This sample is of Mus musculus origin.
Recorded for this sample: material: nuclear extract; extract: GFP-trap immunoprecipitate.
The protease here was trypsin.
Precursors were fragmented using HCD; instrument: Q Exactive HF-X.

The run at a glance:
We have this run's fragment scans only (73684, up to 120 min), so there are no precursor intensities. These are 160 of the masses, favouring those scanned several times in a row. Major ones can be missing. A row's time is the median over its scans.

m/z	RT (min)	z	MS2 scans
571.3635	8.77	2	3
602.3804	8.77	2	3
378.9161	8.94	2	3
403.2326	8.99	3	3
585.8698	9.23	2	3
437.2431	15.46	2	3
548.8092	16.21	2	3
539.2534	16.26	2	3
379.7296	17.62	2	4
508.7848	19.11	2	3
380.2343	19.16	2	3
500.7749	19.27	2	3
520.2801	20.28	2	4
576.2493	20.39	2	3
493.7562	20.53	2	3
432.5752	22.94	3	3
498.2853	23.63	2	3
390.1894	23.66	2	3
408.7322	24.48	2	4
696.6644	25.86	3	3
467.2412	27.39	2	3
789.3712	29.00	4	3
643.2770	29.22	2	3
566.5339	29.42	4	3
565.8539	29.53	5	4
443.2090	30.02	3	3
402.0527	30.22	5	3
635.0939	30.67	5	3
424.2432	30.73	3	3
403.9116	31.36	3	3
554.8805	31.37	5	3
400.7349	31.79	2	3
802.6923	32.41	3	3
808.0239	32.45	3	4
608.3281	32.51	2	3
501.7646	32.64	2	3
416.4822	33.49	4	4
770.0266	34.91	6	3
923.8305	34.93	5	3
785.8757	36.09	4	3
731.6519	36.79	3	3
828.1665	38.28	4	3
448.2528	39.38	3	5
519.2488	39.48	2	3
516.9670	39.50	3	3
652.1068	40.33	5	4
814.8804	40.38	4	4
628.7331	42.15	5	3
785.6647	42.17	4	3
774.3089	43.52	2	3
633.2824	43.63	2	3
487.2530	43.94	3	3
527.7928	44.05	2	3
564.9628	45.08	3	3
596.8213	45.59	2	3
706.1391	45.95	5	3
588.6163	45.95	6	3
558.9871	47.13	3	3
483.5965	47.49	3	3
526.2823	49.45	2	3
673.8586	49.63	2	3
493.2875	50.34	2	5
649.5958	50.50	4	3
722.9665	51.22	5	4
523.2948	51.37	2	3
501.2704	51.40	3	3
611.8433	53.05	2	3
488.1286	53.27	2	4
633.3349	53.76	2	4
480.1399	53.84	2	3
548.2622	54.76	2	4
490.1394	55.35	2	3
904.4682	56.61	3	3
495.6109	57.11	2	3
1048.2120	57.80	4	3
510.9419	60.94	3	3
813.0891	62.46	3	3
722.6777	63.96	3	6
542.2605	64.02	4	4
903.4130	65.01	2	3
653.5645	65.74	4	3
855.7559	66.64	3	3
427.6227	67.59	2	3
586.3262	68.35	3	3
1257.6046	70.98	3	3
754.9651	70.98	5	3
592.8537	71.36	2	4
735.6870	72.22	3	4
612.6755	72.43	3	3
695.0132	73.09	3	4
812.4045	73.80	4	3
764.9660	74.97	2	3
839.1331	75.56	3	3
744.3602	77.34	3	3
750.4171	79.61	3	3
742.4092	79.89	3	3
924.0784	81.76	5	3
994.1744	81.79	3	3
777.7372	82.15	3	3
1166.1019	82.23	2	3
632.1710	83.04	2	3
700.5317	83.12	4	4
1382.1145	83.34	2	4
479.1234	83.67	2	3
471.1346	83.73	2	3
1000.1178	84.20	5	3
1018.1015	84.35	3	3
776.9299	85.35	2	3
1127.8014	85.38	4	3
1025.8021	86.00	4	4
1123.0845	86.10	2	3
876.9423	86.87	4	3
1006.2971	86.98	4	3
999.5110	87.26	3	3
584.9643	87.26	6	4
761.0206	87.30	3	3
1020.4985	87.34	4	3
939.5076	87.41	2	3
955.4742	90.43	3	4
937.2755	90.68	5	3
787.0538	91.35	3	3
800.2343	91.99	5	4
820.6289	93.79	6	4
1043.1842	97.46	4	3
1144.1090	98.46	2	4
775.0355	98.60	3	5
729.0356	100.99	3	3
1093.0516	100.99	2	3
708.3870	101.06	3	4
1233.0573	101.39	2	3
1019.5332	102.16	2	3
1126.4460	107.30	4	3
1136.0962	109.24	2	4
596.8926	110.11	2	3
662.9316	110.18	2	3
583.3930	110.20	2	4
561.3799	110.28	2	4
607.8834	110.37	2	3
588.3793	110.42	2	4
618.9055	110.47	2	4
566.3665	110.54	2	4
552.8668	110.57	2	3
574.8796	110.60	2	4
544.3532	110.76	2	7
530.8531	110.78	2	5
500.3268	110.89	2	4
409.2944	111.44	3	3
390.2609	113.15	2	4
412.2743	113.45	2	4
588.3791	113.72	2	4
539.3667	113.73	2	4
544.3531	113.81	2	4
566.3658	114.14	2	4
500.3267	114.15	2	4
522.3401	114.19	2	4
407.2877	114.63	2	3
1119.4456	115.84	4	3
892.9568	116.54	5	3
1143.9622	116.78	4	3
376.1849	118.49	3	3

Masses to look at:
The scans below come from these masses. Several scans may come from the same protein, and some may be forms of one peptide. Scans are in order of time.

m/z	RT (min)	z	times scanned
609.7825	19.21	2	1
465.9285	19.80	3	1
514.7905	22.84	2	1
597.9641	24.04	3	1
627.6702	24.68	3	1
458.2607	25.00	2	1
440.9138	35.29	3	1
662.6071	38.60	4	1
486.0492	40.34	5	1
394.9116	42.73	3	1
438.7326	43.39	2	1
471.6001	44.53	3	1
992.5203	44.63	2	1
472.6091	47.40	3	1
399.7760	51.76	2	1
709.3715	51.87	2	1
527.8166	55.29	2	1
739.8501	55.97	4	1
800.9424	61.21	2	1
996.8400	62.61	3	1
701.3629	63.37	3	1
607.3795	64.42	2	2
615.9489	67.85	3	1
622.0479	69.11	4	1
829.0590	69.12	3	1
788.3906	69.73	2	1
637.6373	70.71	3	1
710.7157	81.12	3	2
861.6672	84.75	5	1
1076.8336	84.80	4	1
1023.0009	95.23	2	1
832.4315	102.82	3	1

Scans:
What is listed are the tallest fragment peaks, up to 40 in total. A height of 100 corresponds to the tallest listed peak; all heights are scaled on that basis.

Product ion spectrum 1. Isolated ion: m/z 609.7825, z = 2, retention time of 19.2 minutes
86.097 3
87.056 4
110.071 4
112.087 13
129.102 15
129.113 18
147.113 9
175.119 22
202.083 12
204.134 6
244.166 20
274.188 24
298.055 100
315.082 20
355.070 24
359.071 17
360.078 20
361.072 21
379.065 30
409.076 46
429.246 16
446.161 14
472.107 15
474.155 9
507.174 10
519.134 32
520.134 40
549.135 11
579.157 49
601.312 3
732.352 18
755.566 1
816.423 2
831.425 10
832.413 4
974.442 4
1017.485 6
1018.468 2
Likeliest peptide: SNGEVSESPGAGK (confidence 90%)
What each peak is:
87.056	imm N
129.102	y1-H2O
147.113	y1
202.083	b2
204.134	y2
429.246	y5
732.352	y8
831.425	y9
1017.485	y11

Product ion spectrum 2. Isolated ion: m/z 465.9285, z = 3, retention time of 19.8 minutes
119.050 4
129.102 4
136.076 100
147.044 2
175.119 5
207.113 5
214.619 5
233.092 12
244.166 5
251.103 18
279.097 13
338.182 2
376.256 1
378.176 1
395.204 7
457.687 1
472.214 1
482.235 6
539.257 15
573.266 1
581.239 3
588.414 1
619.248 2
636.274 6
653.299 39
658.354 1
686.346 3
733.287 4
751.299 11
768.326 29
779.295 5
Likeliest peptide: not identified

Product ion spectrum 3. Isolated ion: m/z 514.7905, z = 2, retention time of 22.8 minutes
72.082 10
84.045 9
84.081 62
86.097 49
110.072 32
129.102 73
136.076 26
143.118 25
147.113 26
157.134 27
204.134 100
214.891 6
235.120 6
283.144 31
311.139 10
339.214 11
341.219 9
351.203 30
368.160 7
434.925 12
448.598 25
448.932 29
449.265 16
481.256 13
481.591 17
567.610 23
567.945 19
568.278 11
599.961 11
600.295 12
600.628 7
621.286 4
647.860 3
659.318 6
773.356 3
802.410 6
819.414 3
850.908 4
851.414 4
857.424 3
Likeliest peptide: unassigned

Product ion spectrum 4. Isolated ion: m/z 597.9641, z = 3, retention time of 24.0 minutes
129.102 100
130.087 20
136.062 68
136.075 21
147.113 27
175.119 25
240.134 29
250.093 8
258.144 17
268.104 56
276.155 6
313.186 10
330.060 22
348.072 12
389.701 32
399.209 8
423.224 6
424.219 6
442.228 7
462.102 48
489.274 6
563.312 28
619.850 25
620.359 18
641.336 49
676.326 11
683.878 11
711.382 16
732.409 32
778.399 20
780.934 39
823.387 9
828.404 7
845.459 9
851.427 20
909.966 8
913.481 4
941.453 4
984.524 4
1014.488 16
Likeliest peptide: RQNLEHYNGKEFEK (confidence 99%)
What each peak is:
129.102	y1-H2O
130.087	y1-NH3
136.075	imm Y
147.113	y1
258.144	y2-H2O
276.155	y2
389.701	b6²⁺
399.209	b3
423.224	y3
641.336	b5
676.326	b11-H2O²⁺
778.399	b6
823.387	b13²⁺
851.427	y7
941.453	b7
1014.488	y8

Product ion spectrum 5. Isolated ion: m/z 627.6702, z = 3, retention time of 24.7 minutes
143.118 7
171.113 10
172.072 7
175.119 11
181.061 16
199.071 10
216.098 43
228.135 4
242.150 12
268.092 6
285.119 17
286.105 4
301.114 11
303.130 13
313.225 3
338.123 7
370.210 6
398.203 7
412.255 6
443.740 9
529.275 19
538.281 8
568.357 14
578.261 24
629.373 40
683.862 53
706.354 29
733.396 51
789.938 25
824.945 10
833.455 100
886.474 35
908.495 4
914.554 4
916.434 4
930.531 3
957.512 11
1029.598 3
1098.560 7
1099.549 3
Likeliest peptide: SQSLVSSQRPQDRPPAK (confidence 90%)
What each peak is:
199.071	b2-NH3
216.098	b2
285.119	b3-H2O
286.105	b3-NH3
303.130	b3
398.203	b4-H2O
412.255	y4
568.357	y5
683.862	y12²⁺
733.396	y13²⁺
789.938	y14²⁺
824.945	y15-NH3²⁺
833.455	y15²⁺
908.495	y8

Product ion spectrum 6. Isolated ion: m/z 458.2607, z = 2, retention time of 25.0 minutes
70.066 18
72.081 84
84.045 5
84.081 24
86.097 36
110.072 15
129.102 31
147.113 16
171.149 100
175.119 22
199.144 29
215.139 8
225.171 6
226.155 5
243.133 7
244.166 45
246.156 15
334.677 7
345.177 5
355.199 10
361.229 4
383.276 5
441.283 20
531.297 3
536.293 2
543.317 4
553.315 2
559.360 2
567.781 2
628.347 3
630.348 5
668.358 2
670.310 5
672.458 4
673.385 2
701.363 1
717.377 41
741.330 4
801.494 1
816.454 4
Likeliest peptide: VVSSAVEPK (confidence 99%)
What each peak is:
70.066	imm P
72.081	imm V
84.045	imm E-H2O
84.081	imm K-NH3
129.102	y1-H2O
147.113	y1
171.149	a2
199.144	b2
226.155	y2-H2O
244.166	y2
345.177	internal VSSA
355.199	b4-H2O
543.317	b6
630.348	y6
717.377	y7
816.454	y8

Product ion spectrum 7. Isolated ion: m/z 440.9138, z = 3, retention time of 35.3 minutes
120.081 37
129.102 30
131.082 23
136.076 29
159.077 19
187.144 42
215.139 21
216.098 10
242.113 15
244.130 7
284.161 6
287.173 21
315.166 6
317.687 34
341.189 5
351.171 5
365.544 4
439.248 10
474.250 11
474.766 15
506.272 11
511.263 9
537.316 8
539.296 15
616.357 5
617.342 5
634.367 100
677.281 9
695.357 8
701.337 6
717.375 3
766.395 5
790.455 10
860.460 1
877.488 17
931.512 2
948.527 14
Likeliest peptide: ASTLASGVPSRFK (confidence 99%)
What each peak is:
120.081	imm F
129.102	y1-H2O
131.082	a2
159.077	b2
187.144	internal TL-CO
215.139	internal TL
216.098	internal ASG
242.113	b3-H2O
244.130	internal SGV
284.161	internal VPS
315.166	internal ASGV
317.687	y5²⁺
439.248	y8²⁺
474.766	y9²⁺
537.316	y4
616.357	y5-H2O
617.342	y5-NH3
634.367	y5
790.455	y7
860.460	y8-NH3
877.488	y8
948.527	y9

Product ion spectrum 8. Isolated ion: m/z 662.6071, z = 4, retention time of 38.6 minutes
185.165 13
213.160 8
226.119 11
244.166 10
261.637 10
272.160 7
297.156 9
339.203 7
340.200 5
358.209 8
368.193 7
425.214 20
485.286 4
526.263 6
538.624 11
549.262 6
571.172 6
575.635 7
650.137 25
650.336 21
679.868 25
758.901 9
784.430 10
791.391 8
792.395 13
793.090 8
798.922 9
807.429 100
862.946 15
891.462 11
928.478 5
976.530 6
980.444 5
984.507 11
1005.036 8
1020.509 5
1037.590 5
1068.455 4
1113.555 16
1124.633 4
Likeliest peptide: GLTPGAAAGPLQPSAPHSPRPQQGQVK (confidence 90%)
What each peak is:
226.119	internal QP
244.166	a3
272.160	b3
297.156	internal PGAA
339.203	internal PLQ
368.193	internal PGAAA
425.214	internal PGAAAG
538.624	y15³⁺
679.868	y12²⁺
758.901	y14²⁺
784.430	y7
798.922	y15-NH3²⁺
807.429	y15²⁺
862.946	y16-NH3²⁺
976.530	y18²⁺
1005.036	y19²⁺
1037.590	y9
1124.633	y10

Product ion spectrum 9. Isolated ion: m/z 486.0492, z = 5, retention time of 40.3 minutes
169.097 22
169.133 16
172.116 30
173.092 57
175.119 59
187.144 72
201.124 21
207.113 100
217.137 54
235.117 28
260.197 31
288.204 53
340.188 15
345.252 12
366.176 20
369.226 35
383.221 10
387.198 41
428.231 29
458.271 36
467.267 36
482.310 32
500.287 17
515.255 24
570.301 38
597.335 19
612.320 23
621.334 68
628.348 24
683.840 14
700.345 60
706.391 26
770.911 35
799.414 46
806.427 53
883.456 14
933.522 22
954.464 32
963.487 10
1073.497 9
Likeliest peptide: MIDLHPHLNTHGPPHTLQPDR (confidence 90%)
What each peak is:
175.119	y1
217.137	a2
387.198	y3
515.255	y4
628.348	y5
683.840	b12²⁺
963.487	y8

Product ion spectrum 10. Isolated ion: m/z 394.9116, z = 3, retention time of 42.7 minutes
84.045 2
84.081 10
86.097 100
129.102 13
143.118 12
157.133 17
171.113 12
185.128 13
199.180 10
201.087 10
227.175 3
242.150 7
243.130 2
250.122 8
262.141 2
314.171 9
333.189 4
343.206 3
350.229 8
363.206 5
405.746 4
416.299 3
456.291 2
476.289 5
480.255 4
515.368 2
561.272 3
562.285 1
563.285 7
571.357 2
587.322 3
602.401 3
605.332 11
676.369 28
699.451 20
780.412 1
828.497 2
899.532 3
Likeliest peptide: LGLAEPSVLRK (confidence 99%)
What each peak is:
84.045	imm E-H2O
84.081	imm K-NH3
86.097	imm L/I
129.102	y1-H2O
143.118	a2
157.133	internal LA-CO
171.113	b2
185.128	internal LA
201.087	internal AE
242.150	internal GLA
314.171	internal LAE
350.229	y6²⁺
405.746	y7-H2O²⁺
416.299	y3
456.291	internal SVLR
515.368	y4
602.401	y5
699.451	y6
828.497	y7
899.532	y8

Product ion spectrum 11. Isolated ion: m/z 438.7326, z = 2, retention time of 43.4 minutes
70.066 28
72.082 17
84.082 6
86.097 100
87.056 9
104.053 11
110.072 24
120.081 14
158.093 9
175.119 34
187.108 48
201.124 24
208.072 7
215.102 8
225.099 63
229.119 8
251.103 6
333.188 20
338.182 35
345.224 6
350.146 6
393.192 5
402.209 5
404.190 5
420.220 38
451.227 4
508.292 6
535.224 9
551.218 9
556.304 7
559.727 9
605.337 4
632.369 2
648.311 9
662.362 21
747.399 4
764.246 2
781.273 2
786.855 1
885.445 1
Likeliest peptide: DVGPYGIR (confidence 99%)
What each peak is:
70.066	imm P
72.082	imm V
86.097	imm L/I
158.093	y1-NH3
175.119	y1
187.108	a2
215.102	b2
345.224	y3
508.292	y4
605.337	y5
662.362	y6

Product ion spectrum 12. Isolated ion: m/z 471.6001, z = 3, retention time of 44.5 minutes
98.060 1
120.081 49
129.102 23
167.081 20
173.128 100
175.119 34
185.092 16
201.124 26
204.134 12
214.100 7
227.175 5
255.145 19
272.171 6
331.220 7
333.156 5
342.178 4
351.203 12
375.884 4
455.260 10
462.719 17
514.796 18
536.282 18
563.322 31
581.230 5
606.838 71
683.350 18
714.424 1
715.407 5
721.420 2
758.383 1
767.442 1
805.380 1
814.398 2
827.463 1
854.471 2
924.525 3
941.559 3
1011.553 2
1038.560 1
Likeliest peptide: SISPSPSAILERR (confidence 99%)
What each peak is:
167.081	internal SP-H2O
173.128	a2
175.119	y1
185.092	internal SP
201.124	b2
227.175	internal IL
331.220	y2
375.884	y10³⁺
514.796	y9²⁺
563.322	y10²⁺
606.838	y11²⁺
924.525	y8-NH3
941.559	y8
1011.553	y9-NH3

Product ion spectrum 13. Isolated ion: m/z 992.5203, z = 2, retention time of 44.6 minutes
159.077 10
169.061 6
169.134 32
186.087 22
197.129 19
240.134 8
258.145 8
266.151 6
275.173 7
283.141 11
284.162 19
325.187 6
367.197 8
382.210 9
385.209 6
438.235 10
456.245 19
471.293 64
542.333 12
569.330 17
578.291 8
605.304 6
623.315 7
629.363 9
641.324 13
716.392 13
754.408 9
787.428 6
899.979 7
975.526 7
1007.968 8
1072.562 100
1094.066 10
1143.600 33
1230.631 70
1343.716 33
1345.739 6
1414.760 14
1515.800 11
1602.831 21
Likeliest peptide: GQPVSTAISAPSTASSAPVQK (confidence 99%)
What each peak is:
159.077	internal SA
169.061	b2-NH3
169.134	internal PV-CO
186.087	b2
197.129	internal PV
258.145	y2-NH3
266.151	internal PVS-H2O
275.173	y2
283.141	b3
284.162	internal PVS
325.187	internal QPV
382.210	b4
385.209	internal PVST
456.245	internal PVSTA
471.293	y4
542.333	y5
569.330	internal PVSTAI
623.315	b7-H2O
629.363	y6
641.324	b7
716.392	y7
754.408	b8
787.428	y8
899.979	y19²⁺
1072.562	y11
1143.600	y12
1230.631	y13
1343.716	y14
1414.760	y15
1515.800	y16
1602.831	y17

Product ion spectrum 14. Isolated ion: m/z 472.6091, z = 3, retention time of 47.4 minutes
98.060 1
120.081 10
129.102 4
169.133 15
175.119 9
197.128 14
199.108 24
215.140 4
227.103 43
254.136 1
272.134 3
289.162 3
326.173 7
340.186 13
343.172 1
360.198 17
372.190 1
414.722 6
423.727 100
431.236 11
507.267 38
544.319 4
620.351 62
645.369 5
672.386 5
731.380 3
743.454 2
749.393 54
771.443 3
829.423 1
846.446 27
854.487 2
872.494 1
Likeliest peptide: FSRLPAVTLAANR (confidence 99%)
What each peak is:
120.081	imm F
175.119	y1
272.134	y2-NH3
289.162	y2
343.172	y3-NH3
360.198	y3
431.236	y4
544.319	y5
645.369	y6
672.386	b6
743.454	a7
771.443	b7
854.487	b8-H2O
872.494	b8
Likely also present: VPELFANR/2 at m/z 473.26, with b2 197.128, b3 326.173, y4 507.267, y5 620.351, y6 749.393, y7 846.446

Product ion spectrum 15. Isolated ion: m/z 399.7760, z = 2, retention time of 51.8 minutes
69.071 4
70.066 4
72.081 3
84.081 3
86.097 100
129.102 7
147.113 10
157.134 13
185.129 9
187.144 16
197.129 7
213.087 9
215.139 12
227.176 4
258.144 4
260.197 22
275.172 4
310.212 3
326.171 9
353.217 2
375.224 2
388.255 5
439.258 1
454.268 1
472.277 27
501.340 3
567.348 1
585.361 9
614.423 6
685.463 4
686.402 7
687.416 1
Likeliest peptide: LAILLQK (confidence 75%); LALLLQK (confidence 25%)
What each peak is, taking the likeliest candidate:
84.081	imm K-NH3
86.097	imm L/I
129.102	y1-H2O
147.113	y1
157.134	a2
185.129	b2
227.176	internal IL
258.144	y2-NH3
275.172	y2
388.255	y3
501.340	y4
614.423	y5
685.463	y6

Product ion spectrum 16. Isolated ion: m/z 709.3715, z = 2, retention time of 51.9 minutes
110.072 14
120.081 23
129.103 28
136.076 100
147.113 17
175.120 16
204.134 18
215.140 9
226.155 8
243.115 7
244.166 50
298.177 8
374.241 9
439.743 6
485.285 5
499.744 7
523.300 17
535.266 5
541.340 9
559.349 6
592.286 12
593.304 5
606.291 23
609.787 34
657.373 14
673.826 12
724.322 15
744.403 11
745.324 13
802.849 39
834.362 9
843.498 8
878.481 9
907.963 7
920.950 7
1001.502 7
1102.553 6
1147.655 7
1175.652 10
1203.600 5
Likeliest peptide: LTTTEQSPWGLGK (confidence 99%)
What each peak is:
129.103	y1-H2O
147.113	y1
204.134	y2
215.140	b2
298.177	b3-H2O
374.241	y4
593.304	y11-H2O²⁺
657.373	y6
744.403	y7
1001.502	y9
1102.553	y10
1203.600	y11

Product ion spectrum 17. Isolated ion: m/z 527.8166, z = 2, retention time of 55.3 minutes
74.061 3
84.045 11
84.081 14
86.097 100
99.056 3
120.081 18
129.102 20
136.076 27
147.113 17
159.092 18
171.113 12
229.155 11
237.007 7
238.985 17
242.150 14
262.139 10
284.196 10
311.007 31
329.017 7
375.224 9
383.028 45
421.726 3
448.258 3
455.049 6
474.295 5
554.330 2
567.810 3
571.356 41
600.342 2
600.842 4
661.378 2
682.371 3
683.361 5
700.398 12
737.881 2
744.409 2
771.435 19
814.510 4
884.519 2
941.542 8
Relative to scan 10, the neutral mass is about 128.09 Da lighter. Shared peaks include that scan's b2. Moved by the same mass: scan 10's y6 to 571.356 (y5 here), y7 to 700.398 (y6 here), y8 to 771.435 (y7 here).
Likeliest peptide: LGLAEPSVLR (confidence 99%)
What each peak is:
84.045	imm E-H2O
86.097	imm L/I
171.113	b2
242.150	internal GLA
284.196	b3
554.330	y5-NH3
571.356	y5
700.398	y6
771.435	y7
884.519	y8
941.542	y9

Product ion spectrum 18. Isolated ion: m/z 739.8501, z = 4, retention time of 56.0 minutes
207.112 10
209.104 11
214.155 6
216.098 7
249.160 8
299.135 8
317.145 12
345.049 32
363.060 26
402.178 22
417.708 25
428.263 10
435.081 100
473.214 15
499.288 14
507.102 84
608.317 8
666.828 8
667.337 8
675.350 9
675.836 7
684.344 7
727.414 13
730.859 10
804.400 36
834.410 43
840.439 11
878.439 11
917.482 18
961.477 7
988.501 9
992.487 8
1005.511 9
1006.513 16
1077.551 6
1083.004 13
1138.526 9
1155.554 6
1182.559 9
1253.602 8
Likeliest peptide: TSQIYAQDENATHTQLYTSHFELMK (confidence 90%)
What each peak is:
299.135	b3-H2O
317.145	b3
667.337	y5
804.400	y6
992.487	y8
1083.004	y18²⁺
1138.526	y9-NH3
1155.554	y9
1182.559	y20²⁺

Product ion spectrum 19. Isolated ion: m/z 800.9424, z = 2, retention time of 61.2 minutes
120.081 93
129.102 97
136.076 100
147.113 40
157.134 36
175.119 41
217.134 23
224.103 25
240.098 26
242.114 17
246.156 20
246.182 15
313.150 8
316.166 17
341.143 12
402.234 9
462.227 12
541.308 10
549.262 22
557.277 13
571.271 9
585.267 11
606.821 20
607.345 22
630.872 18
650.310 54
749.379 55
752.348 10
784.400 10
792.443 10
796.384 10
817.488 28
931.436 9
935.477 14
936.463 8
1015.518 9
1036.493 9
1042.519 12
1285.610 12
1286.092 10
Likeliest peptide: (-17.03)-QQTPFAKPLPTYVK (confidence 99%)
What each peak is:
120.081	imm F
129.102	y1-H2O
136.076	imm Y
147.113	y1
240.098	b2
246.182	y2
313.150	a3
316.166	internal PFA
341.143	b3
585.267	b5
607.345	y5
630.872	y11²⁺
784.400	b7
817.488	y7
Likely also present: ALMGSFDDKVEDHGVVM(+15.99)SHPVGIMPGSASTSVVTSSEAR/5 at m/z 801.58, with y1 175.119, y2 246.156, y5 549.262, y6 650.310, y7 749.379, y9 935.477

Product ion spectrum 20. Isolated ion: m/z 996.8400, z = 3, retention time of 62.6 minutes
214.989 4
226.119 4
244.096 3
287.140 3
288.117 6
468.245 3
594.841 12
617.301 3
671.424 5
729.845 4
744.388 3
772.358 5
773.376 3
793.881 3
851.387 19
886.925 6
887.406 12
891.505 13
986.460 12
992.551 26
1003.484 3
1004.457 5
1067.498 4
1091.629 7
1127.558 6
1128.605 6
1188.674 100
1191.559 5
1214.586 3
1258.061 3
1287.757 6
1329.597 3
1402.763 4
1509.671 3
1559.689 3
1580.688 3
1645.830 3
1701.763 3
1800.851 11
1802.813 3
Likeliest peptide: SAEFSIHDVKTQDQDVPVTGYGQVVLR (confidence 99%)
What each peak is:
288.117	b3
594.841	y11²⁺
617.301	b6-H2O
671.424	y6
729.845	b13²⁺
772.358	b7
793.881	b14²⁺
851.387	b15²⁺
887.406	b8
891.505	y8
986.460	b9
992.551	y9
1091.629	y10
1188.674	y11
1287.757	y12
1402.763	y13
1645.830	y15
1701.763	b15
1800.851	b16

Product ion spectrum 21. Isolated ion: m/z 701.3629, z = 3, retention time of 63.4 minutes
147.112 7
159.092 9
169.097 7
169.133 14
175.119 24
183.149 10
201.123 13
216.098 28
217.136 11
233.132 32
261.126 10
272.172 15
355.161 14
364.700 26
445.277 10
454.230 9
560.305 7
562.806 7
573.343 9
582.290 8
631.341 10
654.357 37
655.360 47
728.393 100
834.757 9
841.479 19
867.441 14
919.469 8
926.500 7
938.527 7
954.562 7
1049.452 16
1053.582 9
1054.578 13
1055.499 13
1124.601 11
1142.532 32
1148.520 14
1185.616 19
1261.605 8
Likeliest peptide: EKENSEGAFGVLLPADAVQK (confidence 90%)
What each peak is:
147.112	y1
355.161	internal PADA
364.700	y7²⁺
445.277	y4
454.230	internal PADAV
560.305	y5
582.290	internal PADAVQ
631.341	y6
728.393	y7
841.479	y8
954.562	y9
1049.452	b10
1148.520	b11
1261.605	b12

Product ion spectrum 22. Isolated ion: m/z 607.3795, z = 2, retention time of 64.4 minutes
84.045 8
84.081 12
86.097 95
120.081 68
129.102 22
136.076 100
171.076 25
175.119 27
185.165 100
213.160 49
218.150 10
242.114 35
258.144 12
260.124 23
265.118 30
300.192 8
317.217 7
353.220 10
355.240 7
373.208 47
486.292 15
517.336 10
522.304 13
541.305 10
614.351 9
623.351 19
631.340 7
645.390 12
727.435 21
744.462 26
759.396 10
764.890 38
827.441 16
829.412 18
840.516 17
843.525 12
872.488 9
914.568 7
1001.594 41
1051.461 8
Likeliest peptide: VLSAVVQSLVAK (confidence 99%)
What each peak is:
84.045	imm Q-NH3
84.081	imm K-NH3
86.097	imm L/I
129.102	y1-H2O
185.165	a2
213.160	b2
218.150	y2
258.144	internal SAV
300.192	b3
317.217	y3
353.220	b4-H2O
517.336	y5
645.390	y6
727.435	y7-NH3
744.462	y7
843.525	y8
914.568	y9
1001.594	y10

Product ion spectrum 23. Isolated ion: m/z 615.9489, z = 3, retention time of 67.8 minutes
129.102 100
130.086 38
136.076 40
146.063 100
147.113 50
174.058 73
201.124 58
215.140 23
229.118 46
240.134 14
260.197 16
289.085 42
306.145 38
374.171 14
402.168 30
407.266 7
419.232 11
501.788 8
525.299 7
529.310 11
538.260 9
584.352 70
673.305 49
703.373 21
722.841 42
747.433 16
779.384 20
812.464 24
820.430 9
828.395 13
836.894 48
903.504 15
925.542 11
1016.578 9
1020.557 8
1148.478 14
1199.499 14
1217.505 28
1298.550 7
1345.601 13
Likeliest peptide: unidentified

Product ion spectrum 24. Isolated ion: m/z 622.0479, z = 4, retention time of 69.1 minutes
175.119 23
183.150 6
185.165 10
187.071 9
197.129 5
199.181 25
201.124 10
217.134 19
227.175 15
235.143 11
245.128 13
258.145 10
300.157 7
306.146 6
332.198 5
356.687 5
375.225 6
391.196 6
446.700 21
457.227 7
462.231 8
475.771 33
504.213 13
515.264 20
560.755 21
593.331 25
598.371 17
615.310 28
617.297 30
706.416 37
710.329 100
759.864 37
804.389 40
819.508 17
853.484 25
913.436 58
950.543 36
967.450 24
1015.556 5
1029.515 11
Likeliest peptide: KGEFVNEYVGELIDEEECRAR (confidence 90%)
What each peak is:
175.119	y1
300.157	internal GEL
446.700	y7²⁺
462.231	b4
504.213	y8²⁺
560.755	y9²⁺
617.297	y10²⁺
710.329	y12²⁺
759.864	y13²⁺
804.389	b7
967.450	b8
Likely also present: LSREEPSNPFLAFVEK/3 at m/z 621.66, with b2 201.124, y3 375.225, y5 593.331, b5 615.310, y6 706.416, y7 853.484, b8 913.436

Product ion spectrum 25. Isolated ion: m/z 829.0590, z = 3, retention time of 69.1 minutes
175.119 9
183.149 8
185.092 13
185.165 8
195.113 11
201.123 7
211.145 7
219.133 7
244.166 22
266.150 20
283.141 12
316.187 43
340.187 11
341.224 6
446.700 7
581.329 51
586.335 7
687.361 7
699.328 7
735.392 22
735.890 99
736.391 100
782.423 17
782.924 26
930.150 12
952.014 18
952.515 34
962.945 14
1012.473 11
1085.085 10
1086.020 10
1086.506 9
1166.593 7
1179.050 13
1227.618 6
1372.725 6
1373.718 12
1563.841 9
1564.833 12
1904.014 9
Likeliest peptide: KGEFVNEYVGELIDEEECRAR (confidence 90%)
What each peak is:
175.119	y1
446.700	y7²⁺
962.945	y16²⁺
1012.473	y17²⁺
1086.020	y18²⁺
1179.050	y20²⁺

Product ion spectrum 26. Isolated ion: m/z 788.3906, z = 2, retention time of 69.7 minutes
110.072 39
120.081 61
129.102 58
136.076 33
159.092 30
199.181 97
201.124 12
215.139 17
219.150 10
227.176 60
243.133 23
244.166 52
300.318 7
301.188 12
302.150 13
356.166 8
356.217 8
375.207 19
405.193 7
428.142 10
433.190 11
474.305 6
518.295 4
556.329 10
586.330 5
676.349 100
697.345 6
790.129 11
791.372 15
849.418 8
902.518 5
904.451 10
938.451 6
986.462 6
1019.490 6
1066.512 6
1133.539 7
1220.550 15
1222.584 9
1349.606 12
Likeliest peptide: LLESNDLDPGFMPK (confidence 99%)
What each peak is:
120.081	imm F
129.102	y1-H2O
199.181	a2
215.139	internal LE-CO
227.176	b2
243.133	internal LE
244.166	y2
302.150	internal PGF
356.217	b3
375.207	y3
433.190	internal PGFM
676.349	y6
791.372	y7
904.451	y8
1019.490	y9
1133.539	y10
1220.550	y11
1349.606	y12

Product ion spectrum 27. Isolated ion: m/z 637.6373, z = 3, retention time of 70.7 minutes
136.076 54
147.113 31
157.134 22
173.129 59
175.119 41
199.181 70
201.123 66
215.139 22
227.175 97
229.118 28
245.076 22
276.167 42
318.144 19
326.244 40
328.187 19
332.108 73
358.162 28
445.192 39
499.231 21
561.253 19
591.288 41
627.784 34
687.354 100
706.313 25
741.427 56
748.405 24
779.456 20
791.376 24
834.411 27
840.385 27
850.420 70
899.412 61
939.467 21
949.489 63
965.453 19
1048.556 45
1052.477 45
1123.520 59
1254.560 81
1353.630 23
Likeliest peptide: ISEDLVMASMKDWETR (confidence 99%)
What each peak is:
173.129	a2
175.119	y1
201.123	b2
229.118	internal DL
245.076	internal ED
276.167	y2
328.187	internal DLV
332.108	internal SED
358.162	internal EDL
445.192	b4
561.253	internal MKDW
591.288	y4
627.784	y10²⁺
706.313	y5
791.376	y13²⁺
834.411	y6
899.412	y15²⁺
965.453	y7
1052.477	y8
1123.520	y9
1254.560	y10
1353.630	y11

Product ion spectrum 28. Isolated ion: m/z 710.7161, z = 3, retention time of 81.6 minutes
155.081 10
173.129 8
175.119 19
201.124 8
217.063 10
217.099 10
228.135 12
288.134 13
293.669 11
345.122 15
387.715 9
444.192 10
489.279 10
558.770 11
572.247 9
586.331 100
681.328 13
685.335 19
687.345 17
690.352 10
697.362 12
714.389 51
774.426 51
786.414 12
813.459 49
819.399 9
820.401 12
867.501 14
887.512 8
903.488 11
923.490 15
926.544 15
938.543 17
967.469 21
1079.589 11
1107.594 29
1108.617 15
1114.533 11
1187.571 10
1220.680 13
Likeliest peptide: no confident match

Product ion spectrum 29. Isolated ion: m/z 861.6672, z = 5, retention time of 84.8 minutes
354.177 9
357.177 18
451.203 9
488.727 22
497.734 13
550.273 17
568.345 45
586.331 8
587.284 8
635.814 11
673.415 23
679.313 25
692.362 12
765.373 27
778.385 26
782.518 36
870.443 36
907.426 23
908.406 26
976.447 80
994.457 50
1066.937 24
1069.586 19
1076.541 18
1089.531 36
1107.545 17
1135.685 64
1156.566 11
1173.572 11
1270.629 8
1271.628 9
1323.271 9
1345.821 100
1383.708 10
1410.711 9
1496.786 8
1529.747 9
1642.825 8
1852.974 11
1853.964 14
Likeliest peptide: NAQHVEVESIPLPDMPHAPSNILIQDIPLPGAQPPSILKK (confidence 90%)
What each peak is:
354.177	internal PGAQ
357.177	internal IQD
451.203	b4
488.727	b9-H2O²⁺
497.734	b9²⁺
550.273	b5
568.345	y11²⁺
673.415	y13²⁺
679.313	b6
765.373	b14²⁺
778.385	b7
782.518	y7
907.426	b8
976.447	b9-H2O
994.457	b9
1089.531	b10-H2O
1107.545	b10
1135.685	y11
1345.821	y13
1529.747	b14

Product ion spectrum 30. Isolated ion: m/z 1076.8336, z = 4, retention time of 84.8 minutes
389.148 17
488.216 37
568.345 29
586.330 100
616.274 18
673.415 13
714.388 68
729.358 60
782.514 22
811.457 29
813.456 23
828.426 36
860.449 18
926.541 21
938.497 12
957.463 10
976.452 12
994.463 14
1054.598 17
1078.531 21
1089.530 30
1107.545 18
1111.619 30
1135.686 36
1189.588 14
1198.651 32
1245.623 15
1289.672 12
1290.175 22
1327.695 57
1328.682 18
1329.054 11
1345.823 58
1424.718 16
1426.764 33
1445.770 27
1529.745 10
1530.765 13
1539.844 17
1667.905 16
Same neutral mass as scan 29, at another charge and at about the same time. The peaks in common include scan 29's b9, b10, y7, y11, y11²⁺, y13 and y13²⁺.
Likeliest peptide: NAQHVEVESIPLPDMPHAPSNILIQDIPLPGAQPPSILKK (confidence 60%)
What each peak is:
568.345	y11²⁺
673.415	y13²⁺
782.514	y7
976.452	b9-H2O
994.463	b9
1089.530	b10-H2O
1107.545	b10
1135.686	y11
1245.623	b23²⁺
1345.823	y13

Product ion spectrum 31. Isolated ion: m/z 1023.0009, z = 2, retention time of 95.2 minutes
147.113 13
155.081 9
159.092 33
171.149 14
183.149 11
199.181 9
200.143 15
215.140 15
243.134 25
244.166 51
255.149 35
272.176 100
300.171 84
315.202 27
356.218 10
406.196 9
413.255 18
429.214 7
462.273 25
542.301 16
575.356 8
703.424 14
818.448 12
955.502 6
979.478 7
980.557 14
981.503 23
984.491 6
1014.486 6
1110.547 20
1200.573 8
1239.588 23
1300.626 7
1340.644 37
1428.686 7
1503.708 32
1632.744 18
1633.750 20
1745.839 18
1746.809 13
Likeliest peptide: WLLEYTEEYDQIFAPK (confidence 99%)
What each peak is:
147.113	y1
159.092	imm W
215.140	internal LE-CO
243.134	internal LE
244.166	y2
272.176	a2
300.171	b2
315.202	y3
356.218	internal LLE
406.196	internal LEY
413.255	b3
462.273	y4
542.301	b4
575.356	y5
703.424	y6
818.448	y7
981.503	y8
1014.486	prec-NH3²⁺
1110.547	y9
1239.588	y10
1340.644	y11
1503.708	y12
1632.744	y13
1633.750	y13 M+1
1745.839	y14

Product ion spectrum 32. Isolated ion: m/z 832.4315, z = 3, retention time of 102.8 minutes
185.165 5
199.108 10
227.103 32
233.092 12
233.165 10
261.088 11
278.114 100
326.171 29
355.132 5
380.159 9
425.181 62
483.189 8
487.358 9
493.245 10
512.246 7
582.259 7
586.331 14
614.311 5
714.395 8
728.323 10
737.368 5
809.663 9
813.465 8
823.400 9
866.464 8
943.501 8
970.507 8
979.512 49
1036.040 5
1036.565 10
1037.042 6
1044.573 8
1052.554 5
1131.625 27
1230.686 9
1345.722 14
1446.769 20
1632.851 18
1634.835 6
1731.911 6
Likeliest peptide: YNFIPEVWTDVSEEALDLVKK (confidence 99%)
What each peak is:
199.108	internal PE-CO
227.103	internal PE
261.088	b2-NH3
278.114	b2
326.171	internal PEV
425.181	b3
487.358	y4
728.323	internal PEVWTD
866.464	y15²⁺
970.507	y17-H2O²⁺
979.512	y17²⁺
1036.040	y18²⁺
1131.625	y10
1230.686	y11
1345.722	y12
1446.769	y13
1632.851	y14
1731.911	y15

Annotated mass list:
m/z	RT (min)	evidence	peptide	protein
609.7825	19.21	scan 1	SNGEVSESPGAGK	Bptf
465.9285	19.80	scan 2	not assigned	-
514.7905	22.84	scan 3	not assigned	-
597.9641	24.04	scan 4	RQNLEHYNGKEFEK	Skt
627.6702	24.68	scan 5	SQSLVSSQRPQDRPPAK	Nsd1
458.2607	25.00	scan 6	VVSSAVEPK	Bptf
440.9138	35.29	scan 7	ASTLASGVPSRFK	-
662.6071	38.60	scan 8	GLTPGAAAGPLQPSAPHSPRPQQGQVK	Bptf
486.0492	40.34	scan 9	MIDLHPHLNTHGPPHTLQPDR	Skt
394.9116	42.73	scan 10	LGLAEPSVLRK	Orc6
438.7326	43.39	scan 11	DVGPYGIR	Bptf
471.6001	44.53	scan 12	SISPSPSAILERR	Skt
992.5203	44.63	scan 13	GQPVSTAISAPSTASSAPVQK	Bptf
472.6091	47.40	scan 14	FSRLPAVTLAANR	Nsd1
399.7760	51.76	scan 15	LAILLQK (I or L uncertain)	Ep400 (or a close relative)
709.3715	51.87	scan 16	LTTTEQSPWGLGK	Nsd1
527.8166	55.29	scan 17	LGLAEPSVLR	Orc6
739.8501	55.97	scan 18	TSQIYAQDENATHTQLYTSHFELMK	Ep400
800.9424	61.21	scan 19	(-17.03)-QQTPFAKPLPTYVK	Ep400
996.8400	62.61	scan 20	SAEFSIHDVKTQDQDVPVTGYGQVVLR	Skt
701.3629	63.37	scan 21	EKENSEGAFGVLLPADAVQK	Nsd1
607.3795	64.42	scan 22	VLSAVVQSLVAK	Nsd1
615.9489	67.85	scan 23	not assigned	-
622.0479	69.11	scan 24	KGEFVNEYVGELIDEEECRAR	Nsd1
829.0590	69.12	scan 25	KGEFVNEYVGELIDEEECRAR	Nsd1
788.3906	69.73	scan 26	LLESNDLDPGFMPK	Nsd1
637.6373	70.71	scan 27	ISEDLVMASMKDWETR	Ep400
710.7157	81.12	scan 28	not assigned	-
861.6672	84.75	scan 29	NAQHVEVESIPLPDMPHAPSNILIQDIPLPGAQPPSILKK	Wbp11
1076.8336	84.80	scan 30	NAQHVEVESIPLPDMPHAPSNILIQDIPLPGAQPPSILKK (uncertain)	Wbp11, if the peptide is right
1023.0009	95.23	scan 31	WLLEYTEEYDQIFAPK	Nsd1
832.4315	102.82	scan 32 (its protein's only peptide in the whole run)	YNFIPEVWTDVSEEALDLVKK	Chek2 (rests on one peptide)

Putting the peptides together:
- Scans 1, 6, 8, 11 and 13: 5 peptides of Bromodomain PHD finger transcription factor (Bptf, A2A654). These scans cover residues 768-780, 1559-1567, 1953-1960 and 2226-2273 of its 3036 residues.
- Scans 4, 9, 12 and 20: 4 peptides of Sickle tail protein (Skt, A2AQ25). These scans cover residues 359-371, 483-503, 981-994 and 1330-1356 of its 1946 residues.
- Scans 5, 14, 16, 21, 22, 24, 25, 26 and 31: 8 peptides of Histone-lysine N-methyltransferase, H3 lysine-36 specific (Nsd1, O88491). These scans cover residues 952-964, 1077-1096, 1178-1193, 1310-1323, 1862-1882, 2204-2220, 2322-2333 and 2510-2522 of its 2588 residues.
- Scans 10 and 17: 2 peptides of Origin recognition complex subunit 6 (Orc6, Q9WUJ8). These scans cover residues 13-23 of its 262 residues.
- Scans 15, 18, 19 and 27: 4 peptides of E1A-binding protein p400 (Ep400, Q8CHI8). These scans cover residues 1819-1825, 2100-2115, 2259-2272 and 2361-2385 of its 3072 residues. 1 of the peptides could also come from a close relative.